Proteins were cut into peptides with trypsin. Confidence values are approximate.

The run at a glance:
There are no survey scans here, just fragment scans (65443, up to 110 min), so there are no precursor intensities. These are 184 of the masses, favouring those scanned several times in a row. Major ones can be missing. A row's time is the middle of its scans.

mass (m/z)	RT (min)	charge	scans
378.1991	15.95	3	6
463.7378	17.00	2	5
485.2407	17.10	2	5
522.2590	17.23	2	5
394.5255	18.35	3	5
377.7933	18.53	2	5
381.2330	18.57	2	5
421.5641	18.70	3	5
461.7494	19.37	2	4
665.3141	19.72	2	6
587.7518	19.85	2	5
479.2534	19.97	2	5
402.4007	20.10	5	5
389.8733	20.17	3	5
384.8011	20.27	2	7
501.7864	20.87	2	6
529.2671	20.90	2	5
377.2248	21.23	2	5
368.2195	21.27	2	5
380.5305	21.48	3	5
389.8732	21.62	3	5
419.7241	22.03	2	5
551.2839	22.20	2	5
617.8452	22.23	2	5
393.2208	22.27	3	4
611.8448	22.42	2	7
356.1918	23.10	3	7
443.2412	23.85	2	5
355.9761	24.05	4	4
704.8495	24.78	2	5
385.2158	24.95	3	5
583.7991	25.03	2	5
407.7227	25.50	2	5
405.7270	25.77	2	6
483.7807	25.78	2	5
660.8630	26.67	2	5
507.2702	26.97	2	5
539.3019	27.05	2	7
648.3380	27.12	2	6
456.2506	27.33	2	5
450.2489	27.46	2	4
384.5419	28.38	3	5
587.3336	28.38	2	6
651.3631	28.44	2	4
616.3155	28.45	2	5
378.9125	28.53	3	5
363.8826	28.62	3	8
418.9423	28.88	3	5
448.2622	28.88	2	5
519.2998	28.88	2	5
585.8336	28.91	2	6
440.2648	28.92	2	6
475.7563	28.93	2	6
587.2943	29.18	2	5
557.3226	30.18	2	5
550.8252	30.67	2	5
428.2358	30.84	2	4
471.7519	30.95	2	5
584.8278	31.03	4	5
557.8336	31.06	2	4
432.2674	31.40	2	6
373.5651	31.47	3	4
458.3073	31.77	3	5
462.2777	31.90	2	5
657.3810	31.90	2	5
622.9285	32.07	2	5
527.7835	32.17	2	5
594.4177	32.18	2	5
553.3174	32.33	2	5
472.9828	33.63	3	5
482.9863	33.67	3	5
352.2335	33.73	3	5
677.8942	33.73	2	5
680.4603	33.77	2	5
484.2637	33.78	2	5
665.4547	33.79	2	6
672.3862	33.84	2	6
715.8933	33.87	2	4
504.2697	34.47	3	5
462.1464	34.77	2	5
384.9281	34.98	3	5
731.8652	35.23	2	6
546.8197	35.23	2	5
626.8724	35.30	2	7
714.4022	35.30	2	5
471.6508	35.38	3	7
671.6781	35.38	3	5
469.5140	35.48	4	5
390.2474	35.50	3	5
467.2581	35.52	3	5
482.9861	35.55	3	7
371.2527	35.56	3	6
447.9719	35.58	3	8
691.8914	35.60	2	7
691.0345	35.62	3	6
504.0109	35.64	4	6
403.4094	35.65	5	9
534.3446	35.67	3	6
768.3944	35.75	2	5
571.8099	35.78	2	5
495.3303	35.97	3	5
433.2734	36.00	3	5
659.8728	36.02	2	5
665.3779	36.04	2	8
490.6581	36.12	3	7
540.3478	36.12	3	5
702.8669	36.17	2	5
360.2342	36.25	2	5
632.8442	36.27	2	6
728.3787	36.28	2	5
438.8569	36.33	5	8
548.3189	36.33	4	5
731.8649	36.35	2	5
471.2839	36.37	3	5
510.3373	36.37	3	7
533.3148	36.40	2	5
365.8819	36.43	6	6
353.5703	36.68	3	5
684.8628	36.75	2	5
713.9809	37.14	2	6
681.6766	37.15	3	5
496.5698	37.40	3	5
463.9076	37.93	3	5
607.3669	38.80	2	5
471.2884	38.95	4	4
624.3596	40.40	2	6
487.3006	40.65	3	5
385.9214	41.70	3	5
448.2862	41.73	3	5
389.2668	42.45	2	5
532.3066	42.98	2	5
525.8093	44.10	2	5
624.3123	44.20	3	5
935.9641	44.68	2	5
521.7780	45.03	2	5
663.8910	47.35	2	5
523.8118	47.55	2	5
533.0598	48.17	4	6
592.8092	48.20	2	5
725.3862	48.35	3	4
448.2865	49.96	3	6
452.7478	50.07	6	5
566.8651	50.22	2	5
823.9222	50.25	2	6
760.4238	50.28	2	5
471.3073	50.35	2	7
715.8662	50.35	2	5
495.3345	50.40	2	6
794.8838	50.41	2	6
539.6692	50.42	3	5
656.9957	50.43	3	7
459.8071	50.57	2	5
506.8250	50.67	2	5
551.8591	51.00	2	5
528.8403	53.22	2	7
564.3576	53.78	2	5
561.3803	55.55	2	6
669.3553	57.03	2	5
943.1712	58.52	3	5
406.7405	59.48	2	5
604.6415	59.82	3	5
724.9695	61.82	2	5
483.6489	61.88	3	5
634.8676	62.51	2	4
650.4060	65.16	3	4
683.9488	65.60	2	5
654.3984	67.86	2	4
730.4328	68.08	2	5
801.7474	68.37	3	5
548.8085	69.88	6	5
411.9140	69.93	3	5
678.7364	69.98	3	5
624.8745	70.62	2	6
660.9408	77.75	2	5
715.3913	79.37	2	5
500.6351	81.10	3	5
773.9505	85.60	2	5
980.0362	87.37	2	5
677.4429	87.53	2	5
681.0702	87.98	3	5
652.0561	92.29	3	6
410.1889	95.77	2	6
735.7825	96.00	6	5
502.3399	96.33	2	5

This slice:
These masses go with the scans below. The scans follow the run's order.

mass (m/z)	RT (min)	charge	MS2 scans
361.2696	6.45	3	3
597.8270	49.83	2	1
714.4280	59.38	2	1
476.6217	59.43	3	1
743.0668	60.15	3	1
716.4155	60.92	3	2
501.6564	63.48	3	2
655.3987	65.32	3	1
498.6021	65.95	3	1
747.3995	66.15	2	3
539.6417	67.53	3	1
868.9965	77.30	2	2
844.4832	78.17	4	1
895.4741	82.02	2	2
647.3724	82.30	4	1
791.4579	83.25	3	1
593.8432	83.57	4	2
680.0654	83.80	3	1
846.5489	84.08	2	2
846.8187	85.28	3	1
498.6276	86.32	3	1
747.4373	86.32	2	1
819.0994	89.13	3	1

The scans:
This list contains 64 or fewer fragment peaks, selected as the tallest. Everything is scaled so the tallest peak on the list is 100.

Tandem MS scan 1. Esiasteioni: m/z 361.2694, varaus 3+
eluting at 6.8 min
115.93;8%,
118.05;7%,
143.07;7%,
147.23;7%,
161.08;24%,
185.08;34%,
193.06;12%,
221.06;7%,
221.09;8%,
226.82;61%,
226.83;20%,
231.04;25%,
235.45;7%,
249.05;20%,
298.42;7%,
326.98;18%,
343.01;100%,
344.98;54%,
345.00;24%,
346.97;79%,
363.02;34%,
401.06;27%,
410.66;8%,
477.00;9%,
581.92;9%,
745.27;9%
Fragment annotation: none made
Candidate: unknown

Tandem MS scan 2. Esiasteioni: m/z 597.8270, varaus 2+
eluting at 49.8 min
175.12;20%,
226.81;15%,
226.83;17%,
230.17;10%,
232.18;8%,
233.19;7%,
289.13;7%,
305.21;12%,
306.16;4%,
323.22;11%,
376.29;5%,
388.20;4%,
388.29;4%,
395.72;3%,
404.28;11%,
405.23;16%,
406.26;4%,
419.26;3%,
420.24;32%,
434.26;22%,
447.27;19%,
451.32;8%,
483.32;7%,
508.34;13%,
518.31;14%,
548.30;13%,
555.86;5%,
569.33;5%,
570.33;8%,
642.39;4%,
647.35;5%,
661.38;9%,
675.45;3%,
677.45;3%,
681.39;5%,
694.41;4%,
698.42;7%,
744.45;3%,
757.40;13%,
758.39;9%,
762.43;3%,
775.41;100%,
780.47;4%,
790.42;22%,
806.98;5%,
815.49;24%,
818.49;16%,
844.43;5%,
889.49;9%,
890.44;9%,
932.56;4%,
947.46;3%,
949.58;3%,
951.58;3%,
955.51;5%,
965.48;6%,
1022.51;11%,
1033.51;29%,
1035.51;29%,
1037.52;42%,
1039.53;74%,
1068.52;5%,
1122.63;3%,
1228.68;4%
Fragment annotation:
175.12,y1 +R
306.16,y2 +M
405.23,y3 +V
647.35,y5 +LE
775.41,y6 +Q
420.24,b1 +[TMTpro]-N[Deamidated]
548.30,b2 +Q
661.38,b3 +L
790.42,b4 +E
889.49,b5 +V
289.13,y2-NH3
388.20,y3-NH3
757.40,y6-H2O
758.39,y6-NH3
762.43,a4
305.21,intact tag
Candidate: [TMTpro]-N[Deamidated]QLEVMR (near certain, 99%)

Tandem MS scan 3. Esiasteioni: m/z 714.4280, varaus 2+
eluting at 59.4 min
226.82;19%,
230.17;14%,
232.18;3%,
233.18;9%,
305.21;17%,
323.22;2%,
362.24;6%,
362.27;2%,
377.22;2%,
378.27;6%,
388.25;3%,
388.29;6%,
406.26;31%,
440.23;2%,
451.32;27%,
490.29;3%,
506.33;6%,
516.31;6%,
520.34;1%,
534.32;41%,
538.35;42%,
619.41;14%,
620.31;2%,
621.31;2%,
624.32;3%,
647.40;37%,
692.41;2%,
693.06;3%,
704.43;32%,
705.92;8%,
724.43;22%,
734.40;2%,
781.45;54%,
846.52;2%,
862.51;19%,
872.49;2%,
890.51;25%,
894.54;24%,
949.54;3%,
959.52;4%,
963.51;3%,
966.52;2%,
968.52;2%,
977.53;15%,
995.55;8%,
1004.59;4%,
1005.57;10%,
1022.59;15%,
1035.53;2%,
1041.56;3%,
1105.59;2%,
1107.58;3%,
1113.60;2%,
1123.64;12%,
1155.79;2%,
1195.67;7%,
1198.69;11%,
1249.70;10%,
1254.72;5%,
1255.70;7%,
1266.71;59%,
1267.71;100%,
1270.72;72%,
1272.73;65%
Fragment annotation:
451.32,y1 +K[TMTpro]
538.35,y2 +S
724.43,y3 +W
781.45,y4 +G
894.54,y5 +L
1022.59,y6 +Q
406.26,b1 +[TMTpro]-T
534.32,b2 +Q
647.40,b3 +L
704.43,b4 +G
890.51,b5 +W
977.53,b6 +S
520.34,y2-H2O
1004.59,y6-H2O
1005.57,y6-NH3
516.31,b2-H2O
872.49,b5-H2O
959.52,b6-H2O
378.27,a1
506.33,a2
619.41,a3
862.51,a5
949.54,a6
705.92,precursor-NH3(2+)
305.21,intact tag
Candidate: [TMTpro]-TQLGWSK[TMTpro] (near certain, 99%)

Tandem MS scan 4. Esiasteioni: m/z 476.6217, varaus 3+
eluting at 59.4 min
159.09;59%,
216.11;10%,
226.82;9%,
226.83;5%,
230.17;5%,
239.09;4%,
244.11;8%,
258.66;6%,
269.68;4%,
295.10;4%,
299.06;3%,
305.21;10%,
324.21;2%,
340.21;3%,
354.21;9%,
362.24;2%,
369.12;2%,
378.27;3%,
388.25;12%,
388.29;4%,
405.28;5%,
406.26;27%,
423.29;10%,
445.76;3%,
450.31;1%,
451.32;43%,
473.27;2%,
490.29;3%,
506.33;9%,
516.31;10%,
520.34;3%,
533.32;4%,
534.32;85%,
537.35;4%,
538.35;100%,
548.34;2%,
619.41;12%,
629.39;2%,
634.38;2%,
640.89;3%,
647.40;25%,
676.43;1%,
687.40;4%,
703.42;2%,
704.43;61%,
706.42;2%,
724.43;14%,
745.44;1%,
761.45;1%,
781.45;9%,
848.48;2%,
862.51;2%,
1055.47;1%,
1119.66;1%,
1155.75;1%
The same neutral mass as scan 3, in a different charge state and at about the same time. Recurring here: that scan's b1, b2, b3, b4, y1, y2, y3 and y4.
Fragment annotation:
451.32,y1 +K[TMTpro]
538.35,y2 +S
269.68,y2(2+)
724.43,y3 +W
781.45,y4 +G
406.26,b1 +[TMTpro]-T
534.32,b2 +Q
647.40,b3 +L
704.43,b4 +G
520.34,y2-H2O
706.42,y3-H2O
354.21,y3-NH3(2+)
516.31,b2-H2O
629.39,b3-H2O
687.40,b4-NH3
378.27,a1
506.33,a2
619.41,a3
676.43,a4
216.11,int. GW-CO
244.11,int. GW
159.09,imm. W
305.21,intact tag
Candidate: [TMTpro]-TQLGWSK[TMTpro] (near certain, 99%)

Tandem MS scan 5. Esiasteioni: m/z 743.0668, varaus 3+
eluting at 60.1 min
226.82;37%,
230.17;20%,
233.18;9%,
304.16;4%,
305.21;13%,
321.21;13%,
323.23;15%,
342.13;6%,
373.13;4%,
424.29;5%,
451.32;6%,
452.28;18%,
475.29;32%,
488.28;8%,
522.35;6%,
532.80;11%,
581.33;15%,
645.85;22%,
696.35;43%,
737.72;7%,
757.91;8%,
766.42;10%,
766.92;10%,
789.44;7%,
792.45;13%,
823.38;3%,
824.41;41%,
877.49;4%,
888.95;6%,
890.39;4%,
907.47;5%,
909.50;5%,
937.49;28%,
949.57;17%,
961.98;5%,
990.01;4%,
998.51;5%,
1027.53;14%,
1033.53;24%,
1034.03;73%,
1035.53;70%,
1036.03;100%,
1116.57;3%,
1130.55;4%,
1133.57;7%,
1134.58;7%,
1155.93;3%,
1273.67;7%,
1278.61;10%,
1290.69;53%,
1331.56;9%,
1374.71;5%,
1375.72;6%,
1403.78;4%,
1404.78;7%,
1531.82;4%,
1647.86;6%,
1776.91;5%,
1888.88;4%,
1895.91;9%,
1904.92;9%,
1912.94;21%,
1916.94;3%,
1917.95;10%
Fragment annotation:
304.16,y2 +ER
949.57,y5 +VK[TMTpro]N
475.29,y5(2+)
532.80,y6(2+) +D
1290.69,y8 +PE
645.85,y8(2+)
1403.78,y9 +L
1531.82,y10 +Q
766.42,y10(2+)
452.28,b1 +[TMTpro]-F
581.33,b2 +E
696.35,b3 +D
824.41,b4 +Q
937.49,b5 +L
1278.61,b8 +PED
1273.67,y8-NH3
757.91,y10-NH3(2+)
424.29,a1
909.50,a5
342.13,int. PED
373.13,int. EDQ
305.21,intact tag
766.92,y10(2+) 13C
1404.78,y9 13C
Candidate: [TMTpro]-FEDQLPEDVK[TMTpro]NER (near certain, 99%)

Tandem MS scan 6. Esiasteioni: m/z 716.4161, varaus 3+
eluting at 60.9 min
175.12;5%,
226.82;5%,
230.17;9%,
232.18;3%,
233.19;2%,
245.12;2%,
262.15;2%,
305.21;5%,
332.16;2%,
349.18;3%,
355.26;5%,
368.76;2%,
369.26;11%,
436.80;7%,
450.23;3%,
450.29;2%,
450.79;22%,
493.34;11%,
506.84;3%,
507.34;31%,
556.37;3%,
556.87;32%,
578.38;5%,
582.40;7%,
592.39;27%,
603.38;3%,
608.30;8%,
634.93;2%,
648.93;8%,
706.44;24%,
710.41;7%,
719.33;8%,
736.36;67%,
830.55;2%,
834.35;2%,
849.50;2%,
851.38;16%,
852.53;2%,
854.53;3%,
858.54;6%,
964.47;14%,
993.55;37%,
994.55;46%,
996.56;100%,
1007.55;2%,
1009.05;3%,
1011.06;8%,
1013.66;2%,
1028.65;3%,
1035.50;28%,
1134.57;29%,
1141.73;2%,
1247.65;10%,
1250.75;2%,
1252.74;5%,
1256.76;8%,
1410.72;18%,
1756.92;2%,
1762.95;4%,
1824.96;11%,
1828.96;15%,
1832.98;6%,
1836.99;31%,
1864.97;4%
Fragment annotation:
175.12,y1 +R
262.15,y2 +S
349.18,y3 +S
450.23,y4 +T
608.30,y6 +GT
736.36,y7 +Q
851.38,y8 +D
964.47,y9 +L
1035.50,y10 +A
1134.57,y11 +V
1247.65,y12 +I
1410.72,y13 +Y
369.26,b1(2+) +[TMTpro]-K[TMTpro]
450.79,b2(2+) +Y
1013.66,b3 +I
507.34,b3(2+)
556.87,b4(2+) +V
592.39,b5(2+) +A
648.93,b6(2+) +L
706.44,b7(2+) +D
849.50,b10(2+) +QGT
245.12,y2-NH3
332.16,y3-NH3
719.33,y7-NH3
834.35,y8-NH3
710.41,precursor-H2O(3+)
305.21,intact tag
Candidate: [TMTpro]-K[TMTpro]YIVALDQGTTSSR (near certain, 99%)

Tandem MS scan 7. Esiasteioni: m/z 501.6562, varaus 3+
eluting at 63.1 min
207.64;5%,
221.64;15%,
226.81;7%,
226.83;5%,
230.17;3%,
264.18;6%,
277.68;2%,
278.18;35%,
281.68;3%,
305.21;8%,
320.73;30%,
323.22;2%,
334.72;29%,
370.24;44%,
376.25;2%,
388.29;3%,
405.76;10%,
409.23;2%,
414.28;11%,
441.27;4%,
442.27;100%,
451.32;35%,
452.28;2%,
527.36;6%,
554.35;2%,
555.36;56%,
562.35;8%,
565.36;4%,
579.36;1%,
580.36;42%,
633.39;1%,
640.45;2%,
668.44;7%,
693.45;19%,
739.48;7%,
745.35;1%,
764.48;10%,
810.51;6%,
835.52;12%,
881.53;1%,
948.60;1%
Fragment annotation:
451.32,y1 +K[TMTpro]
580.36,y2 +E
693.45,y3 +L
764.48,y4 +A
835.52,y5 +A
948.60,y6 +I
442.27,b1 +[TMTpro]-H
221.64,b1(2+)
555.36,b2 +L
278.18,b2(2+)
668.44,b3 +I
334.72,b3(2+)
739.48,b4 +A
370.24,b4(2+)
810.51,b5 +A
405.76,b5(2+)
562.35,y2-H2O
281.68,y2-H2O(2+)
414.28,a1
527.36,a2
640.45,a3
305.21,intact tag
Candidate: [TMTpro]-HLIAALEK[TMTpro] (near certain, 99%)

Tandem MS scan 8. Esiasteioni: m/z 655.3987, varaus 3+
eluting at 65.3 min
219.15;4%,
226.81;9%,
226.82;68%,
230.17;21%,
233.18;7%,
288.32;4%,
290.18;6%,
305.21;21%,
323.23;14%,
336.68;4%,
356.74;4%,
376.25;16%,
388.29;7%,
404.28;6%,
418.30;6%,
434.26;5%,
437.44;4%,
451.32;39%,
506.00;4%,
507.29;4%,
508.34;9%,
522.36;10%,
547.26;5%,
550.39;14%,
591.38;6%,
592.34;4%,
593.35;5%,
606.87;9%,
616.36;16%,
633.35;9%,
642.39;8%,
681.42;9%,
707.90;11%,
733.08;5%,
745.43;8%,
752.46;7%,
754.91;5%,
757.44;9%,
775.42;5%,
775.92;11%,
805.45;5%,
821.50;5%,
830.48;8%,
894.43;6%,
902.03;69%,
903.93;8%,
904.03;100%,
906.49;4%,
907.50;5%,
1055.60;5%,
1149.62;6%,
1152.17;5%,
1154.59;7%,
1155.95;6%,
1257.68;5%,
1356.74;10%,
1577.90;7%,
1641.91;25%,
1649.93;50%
Fragment annotation:
451.32,y1 +K[TMTpro]
550.39,y2 +V
681.42,y3 +M
752.46,y4 +A
376.25,b1 +[TMTpro]-A
633.35,b4 +GAE
606.87,b6(2+) +FK[TMTpro]
642.39,b7(2+) +A
707.90,b8(2+) +M
757.44,b9(2+) +V
305.21,intact tag
Candidate: [TMTpro]-AGAEFK[TMTpro]AMVK[TMTpro] (near certain, 99%)

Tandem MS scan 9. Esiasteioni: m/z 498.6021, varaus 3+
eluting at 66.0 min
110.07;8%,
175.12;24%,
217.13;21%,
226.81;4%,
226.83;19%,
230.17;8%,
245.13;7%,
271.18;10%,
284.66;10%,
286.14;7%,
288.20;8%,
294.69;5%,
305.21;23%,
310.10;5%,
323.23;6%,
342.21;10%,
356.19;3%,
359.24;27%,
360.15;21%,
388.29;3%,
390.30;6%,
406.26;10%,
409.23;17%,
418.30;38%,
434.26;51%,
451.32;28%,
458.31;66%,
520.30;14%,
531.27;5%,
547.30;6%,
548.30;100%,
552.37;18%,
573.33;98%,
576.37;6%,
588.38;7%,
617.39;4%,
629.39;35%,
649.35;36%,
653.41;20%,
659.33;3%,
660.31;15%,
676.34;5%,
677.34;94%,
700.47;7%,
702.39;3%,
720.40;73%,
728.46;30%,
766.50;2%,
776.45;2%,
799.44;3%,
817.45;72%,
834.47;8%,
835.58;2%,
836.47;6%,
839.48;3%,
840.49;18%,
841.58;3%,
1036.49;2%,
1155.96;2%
Fragment annotation:
175.12,y1 +R
288.20,y2 +L
359.24,y3 +A
458.31,y4 +V
573.33,y5 +D
720.40,y6 +F
817.45,y7 +P
409.23,y7(2+)
434.26,b1 +[TMTpro]-E
548.30,b2 +N
677.34,b3 +E
1036.49,b6 +PFD
271.18,y2-NH3
342.21,y3-NH3
702.39,y6-H2O
799.44,y7-H2O
531.27,b2-NH3
659.33,b3-H2O
660.31,b3-NH3
406.26,a1
520.30,a2
649.35,a3
217.13,int. PF-CO
245.13,int. PF
286.14,int. DVA
360.15,int. PFD
305.21,intact tag
Candidate: [TMTpro]-ENEPFDVALR (near certain, 99%)

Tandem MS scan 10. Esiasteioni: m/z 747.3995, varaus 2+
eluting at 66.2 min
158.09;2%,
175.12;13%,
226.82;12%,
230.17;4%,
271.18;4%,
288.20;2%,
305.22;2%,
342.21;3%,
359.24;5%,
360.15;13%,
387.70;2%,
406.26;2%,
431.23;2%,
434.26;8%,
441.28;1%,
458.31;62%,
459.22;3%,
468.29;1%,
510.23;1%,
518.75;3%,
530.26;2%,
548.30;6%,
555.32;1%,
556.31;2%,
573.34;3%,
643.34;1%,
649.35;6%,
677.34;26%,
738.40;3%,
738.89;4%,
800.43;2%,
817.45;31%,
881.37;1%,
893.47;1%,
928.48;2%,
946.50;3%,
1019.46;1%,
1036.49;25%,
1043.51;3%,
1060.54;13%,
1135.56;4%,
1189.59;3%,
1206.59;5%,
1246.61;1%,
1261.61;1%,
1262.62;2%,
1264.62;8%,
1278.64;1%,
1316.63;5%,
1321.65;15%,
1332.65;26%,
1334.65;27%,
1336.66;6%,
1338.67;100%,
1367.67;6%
The same neutral mass as scan 9, in a different charge state and at about the same time. Recurring here: that scan's b3, b6, y1, y2, y3, y4, y5 and y7.
Fragment annotation:
175.12,y1 +R
288.20,y2 +L
359.24,y3 +A
458.31,y4 +V
573.34,y5 +D
817.45,y7 +PF
946.50,y8 +E
1060.54,y9 +N
434.26,b1 +[TMTpro]-E
548.30,b2 +N
677.34,b3 +E
1036.49,b6 +PFD
1135.56,b7 +V
1206.59,b8 +A
158.09,y1-NH3
271.18,y2-NH3
342.21,y3-NH3
441.28,y4-NH3
555.32,y5-H2O
556.31,y5-NH3
800.43,y7-NH3
928.48,y8-H2O
1043.51,y9-NH3
1019.46,b6-NH3
406.26,a1
649.35,a3
738.40,precursor-H2O(2+)
738.89,precursor-NH3(2+)
360.15,int. PFD
459.22,int. PFDV
530.26,int. PFDVA
643.34,int. PFDVAL
305.22,intact tag
Candidate: [TMTpro]-ENEPFDVALR (near certain, 99%)

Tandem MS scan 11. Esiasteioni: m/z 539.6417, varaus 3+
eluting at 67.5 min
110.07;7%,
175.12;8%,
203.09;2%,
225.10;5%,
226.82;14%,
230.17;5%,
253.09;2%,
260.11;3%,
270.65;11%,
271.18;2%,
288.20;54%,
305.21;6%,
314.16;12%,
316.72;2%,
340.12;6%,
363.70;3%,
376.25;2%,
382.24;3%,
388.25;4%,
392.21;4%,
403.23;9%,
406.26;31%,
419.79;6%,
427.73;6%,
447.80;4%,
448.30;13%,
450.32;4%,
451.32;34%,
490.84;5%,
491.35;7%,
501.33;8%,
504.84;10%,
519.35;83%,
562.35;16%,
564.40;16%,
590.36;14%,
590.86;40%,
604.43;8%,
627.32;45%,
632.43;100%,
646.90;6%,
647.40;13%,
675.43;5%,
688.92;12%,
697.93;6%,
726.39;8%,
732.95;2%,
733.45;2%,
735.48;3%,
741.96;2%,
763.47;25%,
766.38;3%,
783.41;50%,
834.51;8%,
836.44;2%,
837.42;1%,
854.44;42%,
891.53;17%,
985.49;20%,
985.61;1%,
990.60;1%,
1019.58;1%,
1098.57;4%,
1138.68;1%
Fragment annotation:
175.12,y1 +R
288.20,y2 +L
403.23,y3 +D
270.65,y4(2+) +H
627.32,y5 +S
314.16,y5(2+)
726.39,y6 +V
363.70,y6(2+)
783.41,y7 +G
392.21,y7(2+)
854.44,y8 +A
427.73,y8(2+)
985.49,y9 +M
1098.57,y10 +L
406.26,b1 +[TMTpro]-T
519.35,b2 +L
632.43,b3 +L
763.47,b4 +M
834.51,b5 +A
891.53,b6 +G
990.60,b7 +V
271.18,y2-NH3
766.38,y7-NH3
836.44,y8-H2O
837.42,y8-NH3
501.33,b2-H2O
491.35,a2
604.43,a3
735.48,a4
203.09,int. MA
225.10,int. SH
253.09,int. HD
260.11,int. MAG
340.12,int. SHD
110.07,imm. H
305.21,intact tag
Candidate: [TMTpro]-TLLMAGVSHDLR (near certain, 99%)

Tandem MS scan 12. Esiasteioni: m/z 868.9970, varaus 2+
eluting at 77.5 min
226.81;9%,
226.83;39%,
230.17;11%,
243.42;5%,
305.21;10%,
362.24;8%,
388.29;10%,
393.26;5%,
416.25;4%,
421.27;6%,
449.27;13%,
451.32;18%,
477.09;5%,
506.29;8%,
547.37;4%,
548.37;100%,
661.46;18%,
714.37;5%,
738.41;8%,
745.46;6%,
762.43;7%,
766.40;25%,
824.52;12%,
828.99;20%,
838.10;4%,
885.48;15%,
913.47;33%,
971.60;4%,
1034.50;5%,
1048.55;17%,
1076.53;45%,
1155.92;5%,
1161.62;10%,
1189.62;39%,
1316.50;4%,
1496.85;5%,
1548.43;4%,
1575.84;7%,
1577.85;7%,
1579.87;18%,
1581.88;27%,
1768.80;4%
Fragment annotation:
451.32,y1 +K[TMTpro]
548.37,y2 +P
661.46,y3 +L
824.52,y4 +Y
971.60,y5 +F
362.24,b1 +[TMTpro]-G
449.27,b2 +S
506.29,b3 +G
766.40,b5 +PY
913.47,b6 +F
1076.53,b7 +Y
1189.62,b8 +L
421.27,a2
738.41,a5
885.48,a6
1048.55,a7
1161.62,a8
305.21,intact tag
Candidate: [TMTpro]-GSGPYFYLPK[TMTpro] (near certain, 99%)

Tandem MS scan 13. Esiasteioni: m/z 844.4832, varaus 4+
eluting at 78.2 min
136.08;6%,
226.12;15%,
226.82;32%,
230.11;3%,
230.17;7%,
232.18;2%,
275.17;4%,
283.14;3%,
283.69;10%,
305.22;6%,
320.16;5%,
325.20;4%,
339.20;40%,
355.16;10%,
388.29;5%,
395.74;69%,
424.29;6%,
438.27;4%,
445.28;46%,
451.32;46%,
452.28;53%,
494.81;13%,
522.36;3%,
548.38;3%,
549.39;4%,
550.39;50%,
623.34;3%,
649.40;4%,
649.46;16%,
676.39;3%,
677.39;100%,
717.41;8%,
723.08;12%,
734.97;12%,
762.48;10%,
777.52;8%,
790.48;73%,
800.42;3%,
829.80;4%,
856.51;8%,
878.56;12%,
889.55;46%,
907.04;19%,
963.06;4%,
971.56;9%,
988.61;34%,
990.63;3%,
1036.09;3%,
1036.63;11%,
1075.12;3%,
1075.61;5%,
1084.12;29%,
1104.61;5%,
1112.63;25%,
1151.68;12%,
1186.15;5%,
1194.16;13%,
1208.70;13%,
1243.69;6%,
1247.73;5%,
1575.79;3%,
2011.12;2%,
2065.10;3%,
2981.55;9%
Fragment annotation:
451.32,y1 +K[TMTpro]
550.39,y2 +V
649.46,y3 +V
777.52,y4 +Q
878.56,y5 +T
1036.63,y7 +GT
734.97,y8(2+) +K[TMTpro]
856.51,y10(2+) +QD
907.04,y11(2+) +T
971.56,y12(2+) +E
1084.12,y14(2+) +PQ
723.08,y14(3+)
1112.63,y15(2+) +G
1194.16,y16(2+) +Y
1243.69,y17(2+) +V
452.28,b1 +[TMTpro]-F
677.39,b3 +PQ
790.48,b4 +I
889.55,b5 +V
988.61,b6 +V
1151.68,b7 +Y
1208.70,b8 +G
1075.12,y14-H2O(2+)
1075.61,y14-NH3(2+)
424.29,a1
649.40,a3
762.48,a4
226.12,int. PQ
230.11,int. TQ
283.14,int. GPQ
320.16,int. VYG
339.20,int. PQI
355.16,int. PQE
438.27,int. PQIV
676.39,int. QDK[TMTpro]
136.08,imm. Y
305.22,intact tag
Candidate: [TMTpro]-FPQIVVYGPQETQDK[TMTpro]GTTQVVK[TMTpro] (near certain, 99%)

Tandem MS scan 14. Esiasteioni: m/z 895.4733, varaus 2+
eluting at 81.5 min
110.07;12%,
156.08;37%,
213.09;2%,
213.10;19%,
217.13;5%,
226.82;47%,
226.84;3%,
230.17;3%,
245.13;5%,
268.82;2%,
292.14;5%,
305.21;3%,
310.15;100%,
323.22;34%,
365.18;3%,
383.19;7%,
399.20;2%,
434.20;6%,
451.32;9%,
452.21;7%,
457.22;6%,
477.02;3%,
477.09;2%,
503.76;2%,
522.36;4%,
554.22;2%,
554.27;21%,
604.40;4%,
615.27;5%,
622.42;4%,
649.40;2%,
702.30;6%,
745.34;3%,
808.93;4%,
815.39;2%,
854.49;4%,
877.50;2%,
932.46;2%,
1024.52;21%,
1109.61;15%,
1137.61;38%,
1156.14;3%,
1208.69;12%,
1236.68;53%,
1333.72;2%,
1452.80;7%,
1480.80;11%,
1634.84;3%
Fragment annotation:
156.08,y1 +H
213.10,y2 +G
310.15,y3 +P
457.22,y4 +F
554.27,y5 +P
1024.52,b7
1137.61,b8 +L
1236.68,b9 +V
1333.72,b10 +P
1480.80,b11 +F
292.14,y3-H2O
1109.61,a8
1208.69,a9
1452.80,a11
217.13,int. PF-CO
245.13,int. PF
399.20,int. PFPG
110.07,imm. H
305.21,intact tag
Candidate: [TMTpro]-Q[Ammonia-loss]GITSYSLVPFPGH (likely, 70%)

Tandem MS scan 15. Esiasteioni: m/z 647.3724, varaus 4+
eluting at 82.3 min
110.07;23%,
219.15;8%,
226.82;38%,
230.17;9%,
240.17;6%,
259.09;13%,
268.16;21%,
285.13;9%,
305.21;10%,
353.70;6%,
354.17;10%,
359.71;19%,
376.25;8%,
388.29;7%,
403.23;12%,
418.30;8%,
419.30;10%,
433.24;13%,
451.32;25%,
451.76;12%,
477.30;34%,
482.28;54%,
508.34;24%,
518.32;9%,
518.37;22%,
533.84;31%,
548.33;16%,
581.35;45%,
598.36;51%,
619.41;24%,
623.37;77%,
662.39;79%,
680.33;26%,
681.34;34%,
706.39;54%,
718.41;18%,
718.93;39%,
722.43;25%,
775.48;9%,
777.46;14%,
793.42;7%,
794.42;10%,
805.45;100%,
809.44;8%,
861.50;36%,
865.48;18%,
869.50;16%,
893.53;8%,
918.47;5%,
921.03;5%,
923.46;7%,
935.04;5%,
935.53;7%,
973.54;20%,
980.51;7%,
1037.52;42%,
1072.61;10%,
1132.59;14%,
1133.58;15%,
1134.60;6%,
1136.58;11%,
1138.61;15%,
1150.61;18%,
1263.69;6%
Fragment annotation:
482.28,y4
581.35,y5 +V
718.41,y6 +H
359.71,y6(2+)
865.48,y7 +F
433.24,y7(2+)
980.51,y8 +D
1037.52,y9 +G
1150.61,y10 +I
1263.69,y11 +L
477.30,b3(2+) +[TMTpro]-SEK[TMTpro]
533.84,b4(2+) +L
598.36,b5(2+) +E
662.39,b6(2+) +Q
718.93,b7(2+) +L
775.48,b8(2+) +I
861.50,b10(2+) +GD
935.04,b11(2+) +F
1133.58,y10-NH3
285.13,int. FH
110.07,imm. H
305.21,intact tag
935.53,b11(2+) 13C
Candidate: [TMTpro]-SEK[TMTpro]LEQLIGDFHVGHIR (near certain, 99%)

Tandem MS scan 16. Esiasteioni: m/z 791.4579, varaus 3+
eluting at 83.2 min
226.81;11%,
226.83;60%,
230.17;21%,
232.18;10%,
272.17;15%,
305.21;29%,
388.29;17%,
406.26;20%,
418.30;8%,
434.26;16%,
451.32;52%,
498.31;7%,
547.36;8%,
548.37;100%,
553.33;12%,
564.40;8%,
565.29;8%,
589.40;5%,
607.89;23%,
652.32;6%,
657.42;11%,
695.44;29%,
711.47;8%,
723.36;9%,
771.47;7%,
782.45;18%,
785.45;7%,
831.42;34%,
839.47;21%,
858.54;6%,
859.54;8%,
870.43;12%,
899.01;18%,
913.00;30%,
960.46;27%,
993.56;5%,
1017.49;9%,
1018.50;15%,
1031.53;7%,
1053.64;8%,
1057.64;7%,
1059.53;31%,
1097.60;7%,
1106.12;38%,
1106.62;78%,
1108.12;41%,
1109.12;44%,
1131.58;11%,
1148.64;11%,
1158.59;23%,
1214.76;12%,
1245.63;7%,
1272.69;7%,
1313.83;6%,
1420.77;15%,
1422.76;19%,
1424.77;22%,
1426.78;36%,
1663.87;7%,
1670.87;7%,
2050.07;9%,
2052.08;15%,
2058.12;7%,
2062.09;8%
Fragment annotation:
451.32,y1 +K[TMTpro]
548.37,y2 +P
695.44,y3 +F
1214.76,y5 +SK[TMTpro]
607.89,y5(2+)
1313.83,y6 +V
657.42,y6(2+)
771.47,y8(2+) +EV
406.26,b1 +[TMTpro]-T
553.33,b2 +F
831.42,b4 +YD
960.46,b5 +E
1059.53,b6 +V
1158.59,b7 +V
1245.63,b8 +S
839.47,b9(2+) +K[TMTpro]
913.00,b10(2+) +F
1031.53,a6
785.45,precursor-H2O(3+)
305.21,intact tag
Candidate: [TMTpro]-TFYDEVVSK[TMTpro]FPK[TMTpro] (near certain, 99%)

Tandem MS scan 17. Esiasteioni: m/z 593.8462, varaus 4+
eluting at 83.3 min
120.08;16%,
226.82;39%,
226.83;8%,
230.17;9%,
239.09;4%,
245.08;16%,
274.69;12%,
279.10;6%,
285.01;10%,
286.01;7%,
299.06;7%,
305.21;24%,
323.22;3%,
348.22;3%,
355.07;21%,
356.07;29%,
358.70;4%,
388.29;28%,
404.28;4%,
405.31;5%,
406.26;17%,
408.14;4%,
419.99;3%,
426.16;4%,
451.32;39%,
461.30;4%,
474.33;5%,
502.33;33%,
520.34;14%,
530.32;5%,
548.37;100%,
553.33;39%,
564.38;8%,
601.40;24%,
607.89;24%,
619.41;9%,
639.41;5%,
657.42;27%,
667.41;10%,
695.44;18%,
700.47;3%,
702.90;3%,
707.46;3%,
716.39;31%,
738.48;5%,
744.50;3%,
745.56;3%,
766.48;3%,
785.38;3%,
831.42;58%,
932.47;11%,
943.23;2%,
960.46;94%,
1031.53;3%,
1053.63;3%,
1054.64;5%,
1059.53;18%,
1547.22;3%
The same neutral mass as scan 16, in a different charge state and at about the same time. The peaks in common include scan 16's b4, b5, b6, y1, y2, y3, y5(2+) and y6(2+).
Fragment annotation:
451.32,y1 +K[TMTpro]
548.37,y2 +P
274.69,y2(2+)
695.44,y3 +F
348.22,y3(2+)
564.38,y4(2+) +K[TMTpro]
607.89,y5(2+) +S
657.42,y6(2+) +V
406.26,b1 +[TMTpro]-T
553.33,b2 +F
716.39,b3 +Y
831.42,b4 +D
960.46,b5 +E
1059.53,b6 +V
932.47,a5
1031.53,a6
245.08,int. DE
279.10,int. YD
408.14,int. YDE
426.16,int. FYD
502.33,int. SK[TMTpro]-H2O
520.34,int. SK[TMTpro]
601.40,int. VSK[TMTpro]-H2O
619.41,int. VSK[TMTpro]
667.41,int. SK[TMTpro]F
766.48,int. VSK[TMTpro]F
120.08,imm. F
305.21,intact tag
Candidate: [TMTpro]-TFYDEVVSK[TMTpro]FPK[TMTpro] (near certain, 99%)

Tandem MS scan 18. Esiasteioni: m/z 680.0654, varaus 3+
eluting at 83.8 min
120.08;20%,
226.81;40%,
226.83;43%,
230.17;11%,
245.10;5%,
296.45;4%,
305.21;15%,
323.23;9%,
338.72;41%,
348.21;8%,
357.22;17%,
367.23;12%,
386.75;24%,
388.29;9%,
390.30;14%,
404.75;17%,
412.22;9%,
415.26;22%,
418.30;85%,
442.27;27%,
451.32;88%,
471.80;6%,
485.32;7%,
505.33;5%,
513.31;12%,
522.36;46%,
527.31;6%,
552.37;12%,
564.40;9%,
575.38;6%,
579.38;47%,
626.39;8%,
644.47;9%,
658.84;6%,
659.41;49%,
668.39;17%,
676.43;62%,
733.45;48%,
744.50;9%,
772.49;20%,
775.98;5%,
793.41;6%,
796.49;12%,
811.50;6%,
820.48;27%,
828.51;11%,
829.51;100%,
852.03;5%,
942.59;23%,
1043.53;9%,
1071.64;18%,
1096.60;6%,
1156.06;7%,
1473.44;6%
Fragment annotation:
451.32,y1 +K[TMTpro]
522.36,y2 +A
579.38,y3 +G
676.43,y4 +P
338.72,y4(2+)
733.45,y5 +G
367.23,y5(2+)
820.48,y6 +S
1096.60,y8 +EF
418.30,b1 +[TMTpro]-L
659.41,b3 +P[Oxidation]Q
772.49,b4 +L
829.51,b5 +G
942.59,b6 +I
1071.64,b7 +E
505.33,y2-NH3
811.50,b5-H2O
390.30,a1
744.50,a4
412.22,int. P[Oxidation]QLG
120.08,imm. F
305.21,intact tag
Candidate: [TMTpro]-LP[Oxidation]QLGIEFSGPGAK[TMTpro] (likely, 75%)

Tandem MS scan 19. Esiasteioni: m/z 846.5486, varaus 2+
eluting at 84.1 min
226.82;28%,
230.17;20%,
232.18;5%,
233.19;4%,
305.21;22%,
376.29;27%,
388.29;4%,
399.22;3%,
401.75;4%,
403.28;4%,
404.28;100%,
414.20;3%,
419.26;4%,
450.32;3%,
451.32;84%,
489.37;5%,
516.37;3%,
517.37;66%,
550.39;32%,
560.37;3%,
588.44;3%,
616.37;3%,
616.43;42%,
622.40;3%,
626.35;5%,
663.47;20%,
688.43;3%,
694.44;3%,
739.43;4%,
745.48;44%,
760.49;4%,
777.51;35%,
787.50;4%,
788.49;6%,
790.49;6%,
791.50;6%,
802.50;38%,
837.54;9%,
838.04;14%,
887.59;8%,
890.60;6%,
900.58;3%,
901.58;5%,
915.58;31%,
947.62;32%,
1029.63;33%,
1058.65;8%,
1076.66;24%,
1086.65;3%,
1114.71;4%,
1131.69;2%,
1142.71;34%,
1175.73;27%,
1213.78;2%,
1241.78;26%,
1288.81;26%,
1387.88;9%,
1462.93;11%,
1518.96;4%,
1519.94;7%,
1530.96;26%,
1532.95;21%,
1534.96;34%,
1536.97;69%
Fragment annotation:
451.32,y1 +K[TMTpro]
550.39,y2 +V
663.47,y3 +L
777.51,y4 +N
890.60,y5 +I
947.62,y6 +G
1076.66,y7 +E
1175.73,y8 +V
1288.81,y9 +I
404.28,b1 +[TMTpro]-V
517.37,b2 +I
616.43,b3 +V
745.48,b4 +E
802.50,b5 +G
915.58,b6 +I
1029.63,b7 +N
1142.71,b8 +L
1241.78,b9 +V
760.49,y4-NH3
1058.65,y7-H2O
376.29,a1
489.37,a2
588.44,a3
887.59,a6
1114.71,a8
1213.78,a9
837.54,precursor-H2O(2+)
838.04,precursor-NH3(2+)
399.22,int. IVEG
414.20,int. EGIN
305.21,intact tag
Candidate: [TMTpro]-VIVEGINLVK[TMTpro] (near certain, 99%)

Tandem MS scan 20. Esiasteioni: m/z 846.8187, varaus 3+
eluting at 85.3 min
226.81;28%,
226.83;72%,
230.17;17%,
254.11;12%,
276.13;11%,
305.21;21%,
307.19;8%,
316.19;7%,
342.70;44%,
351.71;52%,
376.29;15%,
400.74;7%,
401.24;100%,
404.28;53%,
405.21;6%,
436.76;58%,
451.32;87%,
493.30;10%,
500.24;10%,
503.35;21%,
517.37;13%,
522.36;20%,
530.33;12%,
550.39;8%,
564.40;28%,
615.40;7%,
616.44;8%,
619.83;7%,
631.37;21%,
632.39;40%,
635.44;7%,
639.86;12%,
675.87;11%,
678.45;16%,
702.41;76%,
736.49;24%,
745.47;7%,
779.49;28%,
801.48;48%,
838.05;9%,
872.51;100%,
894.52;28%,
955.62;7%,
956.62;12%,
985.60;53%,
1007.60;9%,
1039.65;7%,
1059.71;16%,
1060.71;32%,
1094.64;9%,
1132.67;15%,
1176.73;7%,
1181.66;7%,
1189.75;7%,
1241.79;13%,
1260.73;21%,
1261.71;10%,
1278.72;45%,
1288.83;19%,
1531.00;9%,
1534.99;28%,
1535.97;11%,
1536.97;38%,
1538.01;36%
Fragment annotation:
451.32,y1 +K[TMTpro]
564.40,y2 +L
678.45,y3 +N
779.49,y4 +T
894.52,y5 +D
1007.60,y6 +L
1094.64,y7 +S
1181.66,y8 +S
1278.72,y9 +P
639.86,y9(2+)
530.33,b2 +[TMTpro]-PQ
631.37,b3 +T
702.41,b4 +A
801.48,b5 +V
872.51,b6 +A
985.60,b7 +L
1132.67,b8 +F
1260.73,b9 +Q
500.24,int. PSSLD
305.21,intact tag
Candidate: [TMTpro]-PQTAVALFQPSSLDTNLK[TMTpro] (near certain, 99%)

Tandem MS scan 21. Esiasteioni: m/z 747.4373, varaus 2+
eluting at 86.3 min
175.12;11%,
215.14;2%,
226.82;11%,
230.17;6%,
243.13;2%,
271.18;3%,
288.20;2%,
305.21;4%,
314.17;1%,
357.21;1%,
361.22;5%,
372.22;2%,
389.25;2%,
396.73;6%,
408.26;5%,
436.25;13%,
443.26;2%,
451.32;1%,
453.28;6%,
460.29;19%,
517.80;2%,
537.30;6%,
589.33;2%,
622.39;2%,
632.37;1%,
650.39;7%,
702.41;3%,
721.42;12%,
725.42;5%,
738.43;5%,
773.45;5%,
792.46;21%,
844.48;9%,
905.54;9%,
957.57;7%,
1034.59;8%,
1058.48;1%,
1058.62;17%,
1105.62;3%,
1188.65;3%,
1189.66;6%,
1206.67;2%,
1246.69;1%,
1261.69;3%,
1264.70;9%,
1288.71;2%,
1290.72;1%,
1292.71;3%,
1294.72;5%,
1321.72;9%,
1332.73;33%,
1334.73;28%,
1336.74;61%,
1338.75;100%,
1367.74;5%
Fragment annotation:
175.12,y1 +R
288.20,y2 +L
389.25,y3 +T
460.29,y4 +A
589.33,y5 +E
702.41,y6 +L
773.45,y7 +A
844.48,y8 +A
957.57,y9 +L
1058.62,y10 +T
436.25,b1 +[TMTpro]-M
537.30,b2 +T
650.39,b3 +L
721.42,b4 +A
792.46,b5 +A
905.54,b6 +L
1034.59,b7 +E
1105.62,b8 +A
1206.67,b9 +T
271.18,y2-NH3
372.22,y3-NH3
443.26,y4-NH3
632.37,b3-H2O
1188.65,b9-H2O
408.26,a1
622.39,a3
738.43,precursor-H2O(2+)
314.17,int. ALE
357.21,int. TLAA
305.21,intact tag
Candidate: [TMTpro]-MTLAALEATLR (near certain, 99%)

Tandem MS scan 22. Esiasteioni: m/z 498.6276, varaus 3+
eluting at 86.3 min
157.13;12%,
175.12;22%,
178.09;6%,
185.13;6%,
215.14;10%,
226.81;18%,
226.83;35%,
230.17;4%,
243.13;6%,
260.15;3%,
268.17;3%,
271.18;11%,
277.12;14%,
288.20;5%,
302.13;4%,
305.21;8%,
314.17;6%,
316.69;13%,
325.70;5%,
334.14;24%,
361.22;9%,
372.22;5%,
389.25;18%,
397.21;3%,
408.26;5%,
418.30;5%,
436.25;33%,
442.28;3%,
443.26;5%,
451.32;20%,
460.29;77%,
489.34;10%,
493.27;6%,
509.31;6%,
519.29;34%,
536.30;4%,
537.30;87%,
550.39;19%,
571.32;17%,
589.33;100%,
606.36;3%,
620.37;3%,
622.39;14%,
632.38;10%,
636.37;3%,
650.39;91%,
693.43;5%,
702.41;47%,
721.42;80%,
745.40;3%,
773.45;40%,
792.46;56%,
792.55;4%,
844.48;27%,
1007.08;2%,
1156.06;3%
Same neutral mass as scan 21, at another charge and at about the same time. Shared peaks include that scan's y1, y2, y3, y4, y5, y6, y7 and y8.
Fragment annotation:
175.12,y1 +R
288.20,y2 +L
389.25,y3 +T
460.29,y4 +A
589.33,y5 +E
702.41,y6 +L
773.45,y7 +A
844.48,y8 +A
436.25,b1 +[TMTpro]-M
537.30,b2 +T
650.39,b3 +L
721.42,b4 +A
792.46,b5 +A
271.18,y2-NH3
372.22,y3-NH3
442.28,y4-H2O
443.26,y4-NH3
571.32,y5-H2O
519.29,b2-H2O
632.38,b3-H2O
408.26,a1
509.31,a2
622.39,a3
693.43,a4
157.13,int. LA-CO
185.13,int. LA
215.14,int. TL
243.13,int. LE
302.13,int. EAT
314.17,int. ALE
305.21,intact tag
Candidate: [TMTpro]-MTLAALEATLR (near certain, 99%)

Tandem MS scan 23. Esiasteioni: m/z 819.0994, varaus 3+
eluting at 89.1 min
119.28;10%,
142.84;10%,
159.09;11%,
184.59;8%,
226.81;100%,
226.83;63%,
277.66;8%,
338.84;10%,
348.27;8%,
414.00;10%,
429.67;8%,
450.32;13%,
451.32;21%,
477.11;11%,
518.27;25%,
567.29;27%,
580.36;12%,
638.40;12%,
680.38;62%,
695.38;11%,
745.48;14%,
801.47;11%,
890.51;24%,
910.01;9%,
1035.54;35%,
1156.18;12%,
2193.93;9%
Fragment annotation:
451.32,y1 +K[TMTpro]
580.36,y2 +E
695.38,y3 +D
1035.54,y6 +PGW
518.27,y6(2+)
567.29,b2 +[TMTpro]-MM
680.38,b3 +L
890.51,b5 +PI
159.09,imm. W
Candidate: [TMTpro]-MMLPILNDSTPGWDEK[TMTpro] (very likely, 90%)

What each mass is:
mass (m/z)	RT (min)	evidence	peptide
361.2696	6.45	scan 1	not assigned
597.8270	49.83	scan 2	[TMTpro]-N[Deamidated]QLEVMR
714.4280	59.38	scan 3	[TMTpro]-TQLGWSK[TMTpro]
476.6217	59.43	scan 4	[TMTpro]-TQLGWSK[TMTpro]
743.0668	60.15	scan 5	[TMTpro]-FEDQLPEDVK[TMTpro]NER
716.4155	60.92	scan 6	[TMTpro]-K[TMTpro]YIVALDQGTTSSR
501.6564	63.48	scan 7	[TMTpro]-HLIAALEK[TMTpro]
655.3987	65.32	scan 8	[TMTpro]-AGAEFK[TMTpro]AMVK[TMTpro]
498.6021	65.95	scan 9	[TMTpro]-ENEPFDVALR
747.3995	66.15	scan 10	[TMTpro]-ENEPFDVALR
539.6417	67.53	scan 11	[TMTpro]-TLLMAGVSHDLR
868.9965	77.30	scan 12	[TMTpro]-GSGPYFYLPK[TMTpro]
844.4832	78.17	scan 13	[TMTpro]-FPQIVVYGPQETQDK[TMTpro]GTTQVVK[TMTpro]
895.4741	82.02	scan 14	[TMTpro]-Q[Ammonia-loss]GITSYSLVPFPGH (uncertain)
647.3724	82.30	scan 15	[TMTpro]-SEK[TMTpro]LEQLIGDFHVGHIR
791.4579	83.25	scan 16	[TMTpro]-TFYDEVVSK[TMTpro]FPK[TMTpro]
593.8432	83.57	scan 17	[TMTpro]-TFYDEVVSK[TMTpro]FPK[TMTpro]
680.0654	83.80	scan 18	[TMTpro]-LP[Oxidation]QLGIEFSGPGAK[TMTpro] (uncertain)
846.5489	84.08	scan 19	[TMTpro]-VIVEGINLVK[TMTpro]
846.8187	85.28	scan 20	[TMTpro]-PQTAVALFQPSSLDTNLK[TMTpro]
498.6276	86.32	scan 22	[TMTpro]-MTLAALEATLR
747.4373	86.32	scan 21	[TMTpro]-MTLAALEATLR
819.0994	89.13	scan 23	[TMTpro]-MMLPILNDSTPGWDEK[TMTpro]